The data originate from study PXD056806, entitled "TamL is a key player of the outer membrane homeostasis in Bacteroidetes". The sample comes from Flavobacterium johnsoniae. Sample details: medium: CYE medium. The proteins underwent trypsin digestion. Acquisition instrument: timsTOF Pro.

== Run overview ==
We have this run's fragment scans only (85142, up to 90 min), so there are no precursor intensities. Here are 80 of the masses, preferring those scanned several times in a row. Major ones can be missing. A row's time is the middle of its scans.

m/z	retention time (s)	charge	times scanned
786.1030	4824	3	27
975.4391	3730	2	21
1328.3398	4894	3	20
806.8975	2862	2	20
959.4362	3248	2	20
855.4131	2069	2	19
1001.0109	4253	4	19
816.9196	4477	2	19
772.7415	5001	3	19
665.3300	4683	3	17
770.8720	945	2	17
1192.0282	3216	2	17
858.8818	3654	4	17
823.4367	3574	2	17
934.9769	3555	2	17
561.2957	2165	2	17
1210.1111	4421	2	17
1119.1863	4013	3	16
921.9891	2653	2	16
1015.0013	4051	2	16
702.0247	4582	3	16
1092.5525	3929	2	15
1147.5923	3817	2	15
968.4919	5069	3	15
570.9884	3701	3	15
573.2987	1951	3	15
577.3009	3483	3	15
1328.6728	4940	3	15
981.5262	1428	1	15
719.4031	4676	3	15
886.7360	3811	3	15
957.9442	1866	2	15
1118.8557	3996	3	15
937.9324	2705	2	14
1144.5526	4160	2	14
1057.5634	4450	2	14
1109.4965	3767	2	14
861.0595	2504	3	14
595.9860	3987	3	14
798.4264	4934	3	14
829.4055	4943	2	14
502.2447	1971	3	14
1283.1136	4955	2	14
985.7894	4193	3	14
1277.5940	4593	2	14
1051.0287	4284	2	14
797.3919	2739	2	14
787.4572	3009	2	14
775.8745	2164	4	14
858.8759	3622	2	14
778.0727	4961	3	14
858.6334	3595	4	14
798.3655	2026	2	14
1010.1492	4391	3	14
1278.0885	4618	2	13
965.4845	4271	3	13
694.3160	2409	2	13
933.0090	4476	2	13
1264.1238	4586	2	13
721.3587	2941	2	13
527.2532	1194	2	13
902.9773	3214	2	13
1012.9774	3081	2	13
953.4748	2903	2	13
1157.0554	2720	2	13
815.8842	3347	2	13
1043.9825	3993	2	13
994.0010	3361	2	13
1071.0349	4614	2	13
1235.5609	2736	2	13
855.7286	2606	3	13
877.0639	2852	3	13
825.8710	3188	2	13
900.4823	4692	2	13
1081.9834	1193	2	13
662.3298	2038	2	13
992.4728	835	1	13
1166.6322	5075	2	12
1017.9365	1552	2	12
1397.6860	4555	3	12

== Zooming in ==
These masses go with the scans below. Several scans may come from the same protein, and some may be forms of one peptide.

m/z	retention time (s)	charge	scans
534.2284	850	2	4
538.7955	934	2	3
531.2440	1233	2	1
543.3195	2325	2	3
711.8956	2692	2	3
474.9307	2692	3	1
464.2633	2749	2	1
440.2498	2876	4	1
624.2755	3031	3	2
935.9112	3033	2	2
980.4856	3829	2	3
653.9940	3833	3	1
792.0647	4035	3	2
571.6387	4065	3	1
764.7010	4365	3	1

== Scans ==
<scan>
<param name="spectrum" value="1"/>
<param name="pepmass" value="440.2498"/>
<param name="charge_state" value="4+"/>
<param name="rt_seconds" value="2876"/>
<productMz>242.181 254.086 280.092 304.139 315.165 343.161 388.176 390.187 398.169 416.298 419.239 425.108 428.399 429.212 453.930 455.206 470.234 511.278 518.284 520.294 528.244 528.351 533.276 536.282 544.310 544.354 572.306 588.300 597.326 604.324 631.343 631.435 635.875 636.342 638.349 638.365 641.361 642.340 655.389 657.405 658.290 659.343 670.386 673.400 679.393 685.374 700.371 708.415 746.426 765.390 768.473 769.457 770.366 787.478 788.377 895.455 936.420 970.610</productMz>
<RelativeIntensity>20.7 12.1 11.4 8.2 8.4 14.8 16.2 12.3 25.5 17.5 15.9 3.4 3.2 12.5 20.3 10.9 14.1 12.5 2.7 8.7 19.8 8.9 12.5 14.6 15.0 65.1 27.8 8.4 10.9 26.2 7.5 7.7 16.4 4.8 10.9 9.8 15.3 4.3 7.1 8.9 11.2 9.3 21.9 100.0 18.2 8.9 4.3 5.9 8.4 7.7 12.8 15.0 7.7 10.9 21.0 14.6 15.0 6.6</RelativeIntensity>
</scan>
Ranking:
#1 AESLSGKDALIEQLKR: good
Source protein: Saccharopine dehydrogenase [NAD(+), L-lysine-forming] (Fjoh_4787, A5FAH7)
Peaks accounted for: 673.400: y(5), 544.354: y(4), 670.386: y(12)-H2O^2+, 788.377: b(8), 679.393: y(12)^2+, 416.298: y(3), 635.875: y(11)^2+, 769.457: y(6)-NH3, 768.473: y(6)-H2O, 315.165: internal-KDA, 770.366: b(8)-H2O, 655.389: y(5)-H2O, 970.610: y(8)

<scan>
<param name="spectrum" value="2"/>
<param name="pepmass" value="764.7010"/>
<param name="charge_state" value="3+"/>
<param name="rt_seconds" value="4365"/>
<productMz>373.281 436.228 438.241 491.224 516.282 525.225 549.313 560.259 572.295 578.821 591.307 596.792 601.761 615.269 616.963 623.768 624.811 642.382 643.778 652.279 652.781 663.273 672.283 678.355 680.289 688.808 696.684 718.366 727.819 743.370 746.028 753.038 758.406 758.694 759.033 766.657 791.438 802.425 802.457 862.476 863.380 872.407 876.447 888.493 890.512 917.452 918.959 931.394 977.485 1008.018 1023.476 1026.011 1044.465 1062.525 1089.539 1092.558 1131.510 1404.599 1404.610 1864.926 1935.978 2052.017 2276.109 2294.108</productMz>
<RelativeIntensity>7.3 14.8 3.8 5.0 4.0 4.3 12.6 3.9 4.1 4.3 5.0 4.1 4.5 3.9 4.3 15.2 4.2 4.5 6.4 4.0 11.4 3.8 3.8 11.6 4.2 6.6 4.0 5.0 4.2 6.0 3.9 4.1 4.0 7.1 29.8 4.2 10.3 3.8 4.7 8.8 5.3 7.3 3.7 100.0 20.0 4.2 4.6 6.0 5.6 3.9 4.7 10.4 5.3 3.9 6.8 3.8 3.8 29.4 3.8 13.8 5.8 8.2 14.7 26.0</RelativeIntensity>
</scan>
Ranking:
#1 YTSNHDVNLSDGTPLELFGGR: firm
Source protein: Candidate alpha glycosidase Glycoside hydrolase family 13 (Fjoh_1210, A5FKM1)
Peaks accounted for: 888.493: y(8), 759.033: prec-NH3^3+, 1404.599: b(13), 623.768: b(11)^2+, 436.228: y(4), 549.313: y(5), 678.355: y(6), 791.438: y(7), 758.694: prec-H2O^3+, 931.394: b(8), 863.380: b(16)-H2O^2+, 1044.465: b(9), 624.811: y(12)^2+, 572.295: y(11)-H2O^2+, 652.279: b(12)^2+, 1131.510: b(10)

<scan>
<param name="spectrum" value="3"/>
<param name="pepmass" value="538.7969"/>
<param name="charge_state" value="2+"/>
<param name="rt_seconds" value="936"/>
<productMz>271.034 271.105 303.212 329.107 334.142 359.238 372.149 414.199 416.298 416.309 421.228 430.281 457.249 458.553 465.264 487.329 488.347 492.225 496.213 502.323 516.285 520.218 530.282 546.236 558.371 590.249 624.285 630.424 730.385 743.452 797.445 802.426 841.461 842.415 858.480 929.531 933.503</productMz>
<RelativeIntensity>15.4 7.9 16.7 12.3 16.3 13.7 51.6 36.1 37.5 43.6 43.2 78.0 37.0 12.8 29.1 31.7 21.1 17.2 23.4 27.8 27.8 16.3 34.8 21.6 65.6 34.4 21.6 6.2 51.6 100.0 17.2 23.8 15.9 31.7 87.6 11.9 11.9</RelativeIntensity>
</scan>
Ranking:
#1 FADNAAAIRK: firm
Source protein: Acetyltransferase (GNAT) domain-containing protein (SAMN05444388_1129, A0A1M5TRI6)
Peaks accounted for: 743.452: y(7), 858.480: y(8), 558.371: y(5), 372.149: internal-ADNA, 421.228: y(8)-NH3^2+, 416.298: y(3), 530.282: prec-NH3^2+, 590.249: b(6), 487.329: y(4), 465.264: y(9)^2+, 303.212: y(2), 334.142: b(3), 841.461: y(8)-NH3, 929.531: y(9)

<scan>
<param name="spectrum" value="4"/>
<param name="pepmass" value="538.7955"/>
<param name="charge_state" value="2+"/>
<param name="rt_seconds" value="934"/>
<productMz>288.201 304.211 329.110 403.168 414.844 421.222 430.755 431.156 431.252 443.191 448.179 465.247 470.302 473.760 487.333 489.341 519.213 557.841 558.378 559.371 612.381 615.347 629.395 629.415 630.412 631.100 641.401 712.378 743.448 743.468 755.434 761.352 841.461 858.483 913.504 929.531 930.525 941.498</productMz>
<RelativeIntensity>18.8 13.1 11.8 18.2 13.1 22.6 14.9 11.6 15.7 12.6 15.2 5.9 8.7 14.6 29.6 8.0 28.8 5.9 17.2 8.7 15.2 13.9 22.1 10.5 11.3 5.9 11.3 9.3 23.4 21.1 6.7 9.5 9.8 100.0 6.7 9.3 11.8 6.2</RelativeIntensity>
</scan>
The same precursor as scan 3 and at about the same time. Shared peaks include scan 3's y(4), y(5), y(7), y(8) and y(9).
Ranking:
#1 FADNAAAIRK: firm
Source protein: Acetyltransferase (GNAT) domain-containing protein (SAMN05444388_1129, A0A1M5TRI6)
Peaks accounted for: 858.483: y(8), 487.333: y(4), 519.213: b(5), 743.448: y(7), 421.222: y(8)-NH3^2+, 558.378: y(5), 448.179: b(4), 612.381: y(6)-NH3, 431.156: b(4)-NH3, 629.415: y(6), 841.461: y(8)-NH3, 929.531: y(9), 470.302: y(4)-NH3

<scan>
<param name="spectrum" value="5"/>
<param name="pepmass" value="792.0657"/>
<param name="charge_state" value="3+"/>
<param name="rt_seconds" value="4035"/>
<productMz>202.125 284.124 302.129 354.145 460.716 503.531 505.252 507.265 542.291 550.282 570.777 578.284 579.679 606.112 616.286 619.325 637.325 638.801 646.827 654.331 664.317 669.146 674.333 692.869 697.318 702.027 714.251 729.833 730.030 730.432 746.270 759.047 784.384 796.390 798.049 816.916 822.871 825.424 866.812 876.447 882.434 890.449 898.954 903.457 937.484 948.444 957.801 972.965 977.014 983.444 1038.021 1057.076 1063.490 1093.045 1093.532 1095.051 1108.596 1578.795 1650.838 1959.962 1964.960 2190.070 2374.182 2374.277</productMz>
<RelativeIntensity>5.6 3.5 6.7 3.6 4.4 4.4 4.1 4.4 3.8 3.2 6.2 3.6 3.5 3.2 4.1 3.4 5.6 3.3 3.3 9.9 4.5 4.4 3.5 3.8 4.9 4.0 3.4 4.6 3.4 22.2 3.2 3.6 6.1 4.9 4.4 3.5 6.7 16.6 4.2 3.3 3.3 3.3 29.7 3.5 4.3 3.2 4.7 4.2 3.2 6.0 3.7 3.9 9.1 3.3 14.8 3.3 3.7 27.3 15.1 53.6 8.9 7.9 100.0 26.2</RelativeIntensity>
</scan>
Ranking:
#1 VSDIYFAGHFHANNAPMILTR: good
Source protein: Saccharopine dehydrogenase [NAD(+), L-lysine-forming] (Fjoh_4787, A5FAH7)
Peaks accounted for: 2374.182: prec, 1959.962: y(17), 898.954: y(16)^2+, 1578.795: y(14), 730.432: y(6), 825.424: y(15)^2+, 302.129: b(3), 822.871: b(15)^2+, 796.390: b(7), 664.317: b(12)-H2O^2+, 542.291: y(10)-NH3^2+, 692.869: y(12)^2+, 578.284: b(5), 284.124: b(3)-H2O, 816.916: y(15)-NH3^2+, 619.325: y(11)^2+, 730.030: y(19)^3+, 890.449: y(16)-NH3^2+

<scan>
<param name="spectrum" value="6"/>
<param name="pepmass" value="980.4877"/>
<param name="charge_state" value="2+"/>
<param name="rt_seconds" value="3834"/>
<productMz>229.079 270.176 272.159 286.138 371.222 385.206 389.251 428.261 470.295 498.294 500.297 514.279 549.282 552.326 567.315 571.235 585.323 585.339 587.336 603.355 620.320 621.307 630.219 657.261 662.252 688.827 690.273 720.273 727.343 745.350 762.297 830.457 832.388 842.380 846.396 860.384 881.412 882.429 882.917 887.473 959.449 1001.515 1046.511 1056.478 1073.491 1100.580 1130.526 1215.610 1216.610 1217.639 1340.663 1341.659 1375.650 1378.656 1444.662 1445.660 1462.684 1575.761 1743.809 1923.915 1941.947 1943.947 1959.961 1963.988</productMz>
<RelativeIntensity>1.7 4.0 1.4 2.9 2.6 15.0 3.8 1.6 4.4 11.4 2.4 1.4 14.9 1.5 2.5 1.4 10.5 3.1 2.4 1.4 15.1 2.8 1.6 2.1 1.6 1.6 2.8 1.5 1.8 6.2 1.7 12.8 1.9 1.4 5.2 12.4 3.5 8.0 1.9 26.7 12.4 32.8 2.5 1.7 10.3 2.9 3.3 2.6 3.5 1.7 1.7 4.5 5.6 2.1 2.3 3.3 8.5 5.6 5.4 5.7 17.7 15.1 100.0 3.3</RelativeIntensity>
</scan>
Ranking:
#1 VVADISC[+57.0215]DVNGPIAC[+57.0215]TIR: firm
Source protein: Saccharopine dehydrogenase [NAD(+), L-lysine-forming] (Fjoh_4787, A5FAH7)
Peaks accounted for: 1959.961: prec, 1001.515: y(9), 887.473: y(8), 620.320: y(5), 385.206: b(4), 549.282: y(4), 830.457: y(7), 860.384: b(8), 959.449: b(9), 498.294: b(5), 585.323: b(6), 1073.491: b(10), 1462.684: y(13), 745.350: b(7), 1375.650: y(12), 1575.761: y(14), 1743.809: y(16)-H2O, 470.295: a(5), 270.176: b(3), 389.251: y(3), 881.412: y(16)^2+, 1216.610: y(11) isotope, 1130.526: b(11), 1445.660: y(13)-NH3, 286.138: internal-VAD, 1100.580: y(10), 1215.610: y(11), 567.315: b(6)-H2O, 1444.662: y(13)-H2O, 832.388: a(8), 727.343: b(7)-H2O, 1340.663: b(13), 1056.478: b(10)-NH3, 842.380: b(8)-H2O

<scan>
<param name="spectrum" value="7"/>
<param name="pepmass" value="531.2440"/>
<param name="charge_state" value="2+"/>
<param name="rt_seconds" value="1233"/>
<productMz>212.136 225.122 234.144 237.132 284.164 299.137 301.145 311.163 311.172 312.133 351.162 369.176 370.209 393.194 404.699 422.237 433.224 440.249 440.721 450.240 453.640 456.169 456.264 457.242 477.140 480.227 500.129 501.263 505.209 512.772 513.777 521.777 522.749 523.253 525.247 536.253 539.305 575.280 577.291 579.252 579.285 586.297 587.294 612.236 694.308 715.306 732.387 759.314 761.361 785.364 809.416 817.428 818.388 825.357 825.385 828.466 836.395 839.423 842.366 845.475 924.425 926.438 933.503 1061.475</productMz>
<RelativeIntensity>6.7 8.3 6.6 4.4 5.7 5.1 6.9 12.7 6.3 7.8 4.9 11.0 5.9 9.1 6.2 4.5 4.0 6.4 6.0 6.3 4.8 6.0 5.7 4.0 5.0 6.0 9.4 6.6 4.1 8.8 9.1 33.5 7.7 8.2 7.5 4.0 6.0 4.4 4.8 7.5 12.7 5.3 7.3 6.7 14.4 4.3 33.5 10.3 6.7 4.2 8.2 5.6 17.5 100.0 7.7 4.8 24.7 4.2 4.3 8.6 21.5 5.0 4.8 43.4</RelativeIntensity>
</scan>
Ranking:
#1 HVMDEFQR: firm
Source protein: DNA mismatch repair protein MutL (mutL, A5FNH2)
Peaks accounted for: 825.357: y(6), 1061.475: prec, 924.425: y(7), 694.308: y(5), 579.285: y(4), 759.314: b(6), 612.236: b(5), 450.240: y(3), 237.132: b(2), 433.224: y(3)-NH3

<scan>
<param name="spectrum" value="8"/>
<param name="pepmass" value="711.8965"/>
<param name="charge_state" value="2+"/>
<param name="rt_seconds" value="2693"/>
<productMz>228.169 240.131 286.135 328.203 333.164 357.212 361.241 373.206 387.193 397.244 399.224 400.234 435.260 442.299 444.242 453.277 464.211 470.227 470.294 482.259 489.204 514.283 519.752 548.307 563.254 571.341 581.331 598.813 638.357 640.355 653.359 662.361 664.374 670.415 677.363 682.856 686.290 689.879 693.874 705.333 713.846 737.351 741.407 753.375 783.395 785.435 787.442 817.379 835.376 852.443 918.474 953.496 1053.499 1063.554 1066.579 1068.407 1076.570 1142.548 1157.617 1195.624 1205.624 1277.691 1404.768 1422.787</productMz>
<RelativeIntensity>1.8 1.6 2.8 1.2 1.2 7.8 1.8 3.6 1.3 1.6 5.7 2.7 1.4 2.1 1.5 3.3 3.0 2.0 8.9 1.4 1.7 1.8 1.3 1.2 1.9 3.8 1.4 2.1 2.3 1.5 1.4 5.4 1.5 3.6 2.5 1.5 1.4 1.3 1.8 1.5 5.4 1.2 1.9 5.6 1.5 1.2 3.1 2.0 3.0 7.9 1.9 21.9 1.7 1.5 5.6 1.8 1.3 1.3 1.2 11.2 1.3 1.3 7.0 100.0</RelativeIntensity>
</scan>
Ranking:
#1 VKEITVDNYLTK: firm
Source protein: Saccharopine dehydrogenase [NAD(+), L-lysine-forming] (Fjoh_4787, A5FAH7)
Peaks accounted for: 1422.787: prec, 953.496: y(8), 1195.624: y(10), 470.294: b(4), 852.443: y(7), 357.212: b(3), 753.375: y(6), 1066.579: y(9), 662.361: y(11)^2+, 571.341: b(5), 670.415: b(6), 453.277: b(4)-NH3, 638.357: y(5), 442.299: a(4), 228.169: b(2), 361.241: y(3), 653.359: y(11)-H2O^2+, 1157.617: b(10)-H2O, 785.435: b(7)

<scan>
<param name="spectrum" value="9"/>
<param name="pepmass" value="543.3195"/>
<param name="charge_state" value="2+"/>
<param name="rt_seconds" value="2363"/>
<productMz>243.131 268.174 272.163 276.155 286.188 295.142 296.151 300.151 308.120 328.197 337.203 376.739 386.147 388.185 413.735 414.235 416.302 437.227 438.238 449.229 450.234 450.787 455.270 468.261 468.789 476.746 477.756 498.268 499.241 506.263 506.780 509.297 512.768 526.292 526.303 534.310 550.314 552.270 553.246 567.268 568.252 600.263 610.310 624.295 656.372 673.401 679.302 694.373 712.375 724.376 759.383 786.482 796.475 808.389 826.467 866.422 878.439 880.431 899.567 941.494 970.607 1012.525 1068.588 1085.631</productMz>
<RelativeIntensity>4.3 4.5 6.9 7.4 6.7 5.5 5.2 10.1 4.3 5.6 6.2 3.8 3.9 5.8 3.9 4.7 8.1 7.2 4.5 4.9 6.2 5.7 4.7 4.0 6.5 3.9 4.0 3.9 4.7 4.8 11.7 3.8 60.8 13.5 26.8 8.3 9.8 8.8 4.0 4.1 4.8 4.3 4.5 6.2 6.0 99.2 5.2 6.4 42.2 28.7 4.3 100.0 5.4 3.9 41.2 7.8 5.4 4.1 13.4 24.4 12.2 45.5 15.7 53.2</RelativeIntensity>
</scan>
Relative to scan 1, the neutral mass is about 672.35 Da lighter. Shared peaks include scan 1's y(3), y(5) and y(8).
Ranking:
#1 DALIEQLKR: firm
Source protein: Saccharopine dehydrogenase [NAD(+), L-lysine-forming] (Fjoh_4787, A5FAH7)
Peaks accounted for: 786.482: y(6), 673.401: y(5), 1085.631: prec, 899.567: y(7), 970.607: y(8), 300.151: b(3), 534.310: prec-H2O^2+, 416.302: y(3), 272.163: a(3), 286.188: y(2)-NH3, 337.203: y(5)^2+, 656.372: y(5)-NH3, 328.197: y(5)-H2O^2+

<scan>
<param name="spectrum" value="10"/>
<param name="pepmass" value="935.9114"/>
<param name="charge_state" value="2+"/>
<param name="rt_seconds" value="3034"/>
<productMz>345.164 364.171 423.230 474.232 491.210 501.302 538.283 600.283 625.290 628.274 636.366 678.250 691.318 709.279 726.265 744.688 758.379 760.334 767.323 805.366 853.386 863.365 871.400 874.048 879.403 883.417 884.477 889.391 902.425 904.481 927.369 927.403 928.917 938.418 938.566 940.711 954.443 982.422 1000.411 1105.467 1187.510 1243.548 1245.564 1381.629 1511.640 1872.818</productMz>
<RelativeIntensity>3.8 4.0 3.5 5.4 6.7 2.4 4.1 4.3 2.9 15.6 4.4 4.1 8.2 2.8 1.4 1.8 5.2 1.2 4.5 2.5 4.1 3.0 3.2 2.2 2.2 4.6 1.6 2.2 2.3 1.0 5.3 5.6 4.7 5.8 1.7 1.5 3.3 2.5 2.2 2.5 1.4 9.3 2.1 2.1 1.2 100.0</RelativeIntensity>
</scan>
Ranking:
#1 DFVEHPQEYTSDFEK: good
Source protein: Saccharopine dehydrogenase [NAD(+), L-lysine-forming] (Fjoh_4787, A5FAH7)
Peaks accounted for: 628.274: b(5), 1243.548: y(10), 491.210: b(4), 927.403: prec-NH3^2+, 600.283: a(5), 853.386: b(7), 423.230: y(3), 871.400: y(7)-H2O, 625.290: y(5), 982.422: b(8), 889.391: y(7), 1000.411: y(8)-H2O

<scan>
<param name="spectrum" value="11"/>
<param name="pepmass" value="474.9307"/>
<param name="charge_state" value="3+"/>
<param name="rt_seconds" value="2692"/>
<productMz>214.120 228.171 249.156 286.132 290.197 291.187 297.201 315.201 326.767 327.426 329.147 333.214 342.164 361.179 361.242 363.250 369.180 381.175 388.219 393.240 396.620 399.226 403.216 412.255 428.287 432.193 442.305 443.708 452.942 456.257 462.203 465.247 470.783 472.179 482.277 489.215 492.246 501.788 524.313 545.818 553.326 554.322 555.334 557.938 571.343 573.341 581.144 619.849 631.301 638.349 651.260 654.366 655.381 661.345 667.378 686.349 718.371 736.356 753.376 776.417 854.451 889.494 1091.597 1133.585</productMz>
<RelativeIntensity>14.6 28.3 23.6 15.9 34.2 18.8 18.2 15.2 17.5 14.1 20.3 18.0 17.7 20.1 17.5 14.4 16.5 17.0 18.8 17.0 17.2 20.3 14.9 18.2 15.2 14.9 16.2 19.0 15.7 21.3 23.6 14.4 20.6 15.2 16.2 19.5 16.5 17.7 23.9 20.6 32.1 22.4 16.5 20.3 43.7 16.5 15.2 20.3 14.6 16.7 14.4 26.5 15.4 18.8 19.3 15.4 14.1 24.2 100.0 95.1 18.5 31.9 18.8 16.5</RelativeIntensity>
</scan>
The same neutral mass as scan 8, in a different charge state and at about the same time. The peaks in common include that scan's b(2), b(5), y(3), y(5) and y(6).
Ranking:
#1 VKEITVDNYLTK: firm
Source protein: Saccharopine dehydrogenase [NAD(+), L-lysine-forming] (Fjoh_4787, A5FAH7)
Peaks accounted for: 753.376: y(6), 571.343: b(5), 553.326: b(5)-H2O, 228.171: b(2), 736.356: y(6)-NH3, 524.313: y(4), 554.322: b(5)-NH3, 329.147: internal-VDN, 361.242: y(3), 638.349: y(5), 492.246: internal-NYLT

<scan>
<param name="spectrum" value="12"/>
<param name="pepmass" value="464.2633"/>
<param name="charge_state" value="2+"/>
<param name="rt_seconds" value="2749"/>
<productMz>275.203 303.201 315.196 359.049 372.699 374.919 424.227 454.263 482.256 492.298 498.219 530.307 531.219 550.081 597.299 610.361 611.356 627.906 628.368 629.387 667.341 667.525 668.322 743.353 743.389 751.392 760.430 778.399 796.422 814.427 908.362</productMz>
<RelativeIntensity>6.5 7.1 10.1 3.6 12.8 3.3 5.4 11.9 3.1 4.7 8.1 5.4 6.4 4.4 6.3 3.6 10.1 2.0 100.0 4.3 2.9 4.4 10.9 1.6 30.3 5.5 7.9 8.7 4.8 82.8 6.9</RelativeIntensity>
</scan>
Ranking:
#1 IADPLDGVK: firm
Source protein: Uncharacterized protein (Fjoh_2883, A5FFX1)
Peaks accounted for: 628.368: y(6), 814.427: y(8), 743.389: y(7), 303.201: y(3), 796.422: y(8)-H2O, 610.361: y(6)-H2O

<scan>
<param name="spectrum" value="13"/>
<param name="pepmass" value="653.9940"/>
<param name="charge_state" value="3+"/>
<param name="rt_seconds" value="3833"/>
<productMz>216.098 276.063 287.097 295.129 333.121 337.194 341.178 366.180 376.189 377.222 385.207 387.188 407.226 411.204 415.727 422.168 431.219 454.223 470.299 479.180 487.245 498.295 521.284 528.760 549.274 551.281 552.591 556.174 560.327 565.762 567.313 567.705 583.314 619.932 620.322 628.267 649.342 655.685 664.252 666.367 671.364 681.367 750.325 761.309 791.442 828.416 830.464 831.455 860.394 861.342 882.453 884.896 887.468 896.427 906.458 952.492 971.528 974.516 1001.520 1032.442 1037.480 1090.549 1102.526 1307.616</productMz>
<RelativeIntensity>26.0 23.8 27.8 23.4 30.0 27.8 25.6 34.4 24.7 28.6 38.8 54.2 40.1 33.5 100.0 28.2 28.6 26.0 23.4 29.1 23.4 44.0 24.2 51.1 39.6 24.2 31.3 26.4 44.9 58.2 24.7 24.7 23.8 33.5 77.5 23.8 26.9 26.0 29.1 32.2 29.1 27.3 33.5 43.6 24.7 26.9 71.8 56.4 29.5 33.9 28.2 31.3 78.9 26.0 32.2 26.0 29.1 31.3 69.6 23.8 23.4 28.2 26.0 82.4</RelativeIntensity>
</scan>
Same neutral mass as scan 6, in a different charge state and at about the same time. Recurring here: that scan's b(4), b(5), b(8), y(4), y(5), y(7), y(8) and y(9).
Ranking:
#1 VVADISC[+57.0215]DVNGPIAC[+57.0215]TIR: good
Source protein: Saccharopine dehydrogenase [NAD(+), L-lysine-forming] (Fjoh_4787, A5FAH7)
Peaks accounted for: 415.727: y(7)^2+, 887.468: y(8), 620.322: y(5), 830.464: y(7), 1001.520: y(9), 387.188: internal-ADIS, 498.295: b(5), 407.226: y(7)-NH3^2+, 549.274: y(4), 385.207: b(4), 333.121: internal-AC[+57.0215]T, 860.394: b(8), 567.313: b(6)-H2O, 470.299: a(5)

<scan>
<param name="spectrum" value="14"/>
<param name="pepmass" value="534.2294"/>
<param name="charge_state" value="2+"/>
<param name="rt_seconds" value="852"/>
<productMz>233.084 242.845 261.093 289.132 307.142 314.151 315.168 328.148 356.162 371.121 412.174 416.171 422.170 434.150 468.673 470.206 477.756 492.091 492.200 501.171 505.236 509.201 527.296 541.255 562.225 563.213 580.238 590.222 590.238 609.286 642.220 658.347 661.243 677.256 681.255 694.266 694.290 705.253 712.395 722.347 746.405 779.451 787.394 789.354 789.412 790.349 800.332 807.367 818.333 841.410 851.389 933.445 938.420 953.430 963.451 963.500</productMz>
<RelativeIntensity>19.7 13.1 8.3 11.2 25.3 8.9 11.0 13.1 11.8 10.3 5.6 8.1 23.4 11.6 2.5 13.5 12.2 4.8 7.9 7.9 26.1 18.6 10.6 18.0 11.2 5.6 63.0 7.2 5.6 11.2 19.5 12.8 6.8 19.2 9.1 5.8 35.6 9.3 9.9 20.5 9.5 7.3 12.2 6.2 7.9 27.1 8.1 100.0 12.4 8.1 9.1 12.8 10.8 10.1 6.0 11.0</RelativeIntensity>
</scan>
Ranking:
#1 EMLNASDC[+57.0215]K: firm
Source protein: Saccharopine dehydrogenase [NAD(+), L-lysine-forming] (Fjoh_4787, A5FAH7)
Peaks accounted for: 807.367: y(7), 580.238: y(5), 694.290: y(6), 790.349: y(7)-NH3, 307.142: y(2), 422.170: y(3), 677.256: y(6)-NH3, 509.201: y(4), 470.206: b(4)-H2O, 356.162: b(3)-H2O, 289.132: y(2)-H2O, 562.225: y(5)-H2O, 938.420: y(8), 261.093: b(2), 789.354: y(7)-H2O, 563.213: y(5)-NH3

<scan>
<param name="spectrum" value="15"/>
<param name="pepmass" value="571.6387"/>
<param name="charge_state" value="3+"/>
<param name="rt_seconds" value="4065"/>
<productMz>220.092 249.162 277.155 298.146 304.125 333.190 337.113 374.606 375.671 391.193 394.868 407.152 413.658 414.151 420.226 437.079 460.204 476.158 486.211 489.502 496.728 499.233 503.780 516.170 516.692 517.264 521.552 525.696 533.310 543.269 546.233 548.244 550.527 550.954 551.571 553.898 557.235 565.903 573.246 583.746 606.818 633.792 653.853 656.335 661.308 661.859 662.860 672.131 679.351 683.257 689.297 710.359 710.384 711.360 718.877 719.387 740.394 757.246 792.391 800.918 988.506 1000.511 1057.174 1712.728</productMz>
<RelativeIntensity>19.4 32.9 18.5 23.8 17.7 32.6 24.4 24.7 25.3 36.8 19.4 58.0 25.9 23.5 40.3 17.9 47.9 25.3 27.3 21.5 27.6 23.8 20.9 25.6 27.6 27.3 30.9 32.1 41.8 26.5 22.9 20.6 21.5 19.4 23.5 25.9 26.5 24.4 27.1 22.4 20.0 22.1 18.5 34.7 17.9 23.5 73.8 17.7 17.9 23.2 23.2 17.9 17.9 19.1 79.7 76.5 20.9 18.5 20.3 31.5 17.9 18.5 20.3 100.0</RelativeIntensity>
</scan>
Ranking:
#1 LYNLADKNTFISWK: good
Source protein: Uncharacterized protein (Fjoh_2883, A5FFX1)
Peaks accounted for: 718.877: y(12)^2+, 533.310: y(4), 420.226: y(3), 391.193: b(3), 249.162: a(2), 333.190: y(2), 517.264: b(9)^2+, 661.859: y(11)^2+, 503.780: y(8)-NH3^2+, 277.155: b(2), 710.359: y(12)-NH3^2+

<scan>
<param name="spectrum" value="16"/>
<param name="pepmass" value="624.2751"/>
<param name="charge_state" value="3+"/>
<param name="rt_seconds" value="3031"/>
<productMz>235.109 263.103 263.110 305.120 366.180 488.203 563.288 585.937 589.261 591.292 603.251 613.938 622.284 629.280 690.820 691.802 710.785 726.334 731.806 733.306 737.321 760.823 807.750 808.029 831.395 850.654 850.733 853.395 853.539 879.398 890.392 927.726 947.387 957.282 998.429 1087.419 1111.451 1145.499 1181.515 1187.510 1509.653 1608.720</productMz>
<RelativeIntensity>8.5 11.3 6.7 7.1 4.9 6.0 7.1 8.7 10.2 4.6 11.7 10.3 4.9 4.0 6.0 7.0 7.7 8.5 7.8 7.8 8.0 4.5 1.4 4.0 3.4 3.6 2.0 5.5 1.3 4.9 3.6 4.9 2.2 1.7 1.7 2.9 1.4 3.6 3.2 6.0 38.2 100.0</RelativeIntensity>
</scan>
Ranking:
#1 DFVEHPQEYTSDFEK: good
Source protein: Saccharopine dehydrogenase [NAD(+), L-lysine-forming] (Fjoh_4787, A5FAH7)
Peaks accounted for: 1608.720: y(13), 1509.653: y(12), 263.103: b(2), 585.937: y(14)^3+, 235.109: a(2), 726.334: y(6), 690.820: y(11)^2+, 853.395: b(7), 366.180: internal-VEH, 622.284: y(10)^2+, 1145.499: b(9)

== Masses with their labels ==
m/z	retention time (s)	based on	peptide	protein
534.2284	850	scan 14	EMLNASDC[+57.0215]K	Saccharopine dehydrogenase [NAD(+), L-lysine-forming] (A5FAH7)
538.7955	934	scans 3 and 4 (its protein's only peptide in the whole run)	FADNAAAIRK	Acetyltransferase (GNAT) domain-containing protein (A0A1M5TRI6) (rests on one peptide)
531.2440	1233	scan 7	HVMDEFQR	mutL
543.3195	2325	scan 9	DALIEQLKR	Saccharopine dehydrogenase [NAD(+), L-lysine-forming] (A5FAH7)
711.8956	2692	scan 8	VKEITVDNYLTK	Saccharopine dehydrogenase [NAD(+), L-lysine-forming] (A5FAH7)
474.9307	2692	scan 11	VKEITVDNYLTK	Saccharopine dehydrogenase [NAD(+), L-lysine-forming] (A5FAH7)
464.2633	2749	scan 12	IADPLDGVK	Uncharacterized protein (A5FFX1)
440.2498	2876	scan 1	AESLSGKDALIEQLKR	Saccharopine dehydrogenase [NAD(+), L-lysine-forming] (A5FAH7)
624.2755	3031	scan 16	DFVEHPQEYTSDFEK	Saccharopine dehydrogenase [NAD(+), L-lysine-forming] (A5FAH7)
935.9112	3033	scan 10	DFVEHPQEYTSDFEK	Saccharopine dehydrogenase [NAD(+), L-lysine-forming] (A5FAH7)
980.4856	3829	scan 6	VVADISC[+57.0215]DVNGPIAC[+57.0215]TIR	Saccharopine dehydrogenase [NAD(+), L-lysine-forming] (A5FAH7)
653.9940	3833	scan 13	VVADISC[+57.0215]DVNGPIAC[+57.0215]TIR	Saccharopine dehydrogenase [NAD(+), L-lysine-forming] (A5FAH7)
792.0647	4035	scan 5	VSDIYFAGHFHANNAPMILTR	Saccharopine dehydrogenase [NAD(+), L-lysine-forming] (A5FAH7)
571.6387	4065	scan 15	LYNLADKNTFISWK	Uncharacterized protein (A5FFX1)
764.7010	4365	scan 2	YTSNHDVNLSDGTPLELFGGR	Candidate alpha glycosidase Glycoside hydrolase family 13 (A5FKM1)

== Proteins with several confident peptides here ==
- Scans 1, 5, 6, 8, 9, 10, 11, 13, 14 and 16: 7 peptides of Saccharopine dehydrogenase [NAD(+), L-lysine-forming] (Fjoh_4787, A5FAH7). These scans cover residues 157-172, 201-212, 240-254, 258-287 and 290-307 of its 400 residues.
- Scans 12 and 15: 2 peptides of Uncharacterized protein (Fjoh_2883, A5FFX1). These scans cover residues 41-49 and 59-72 of its 316 residues.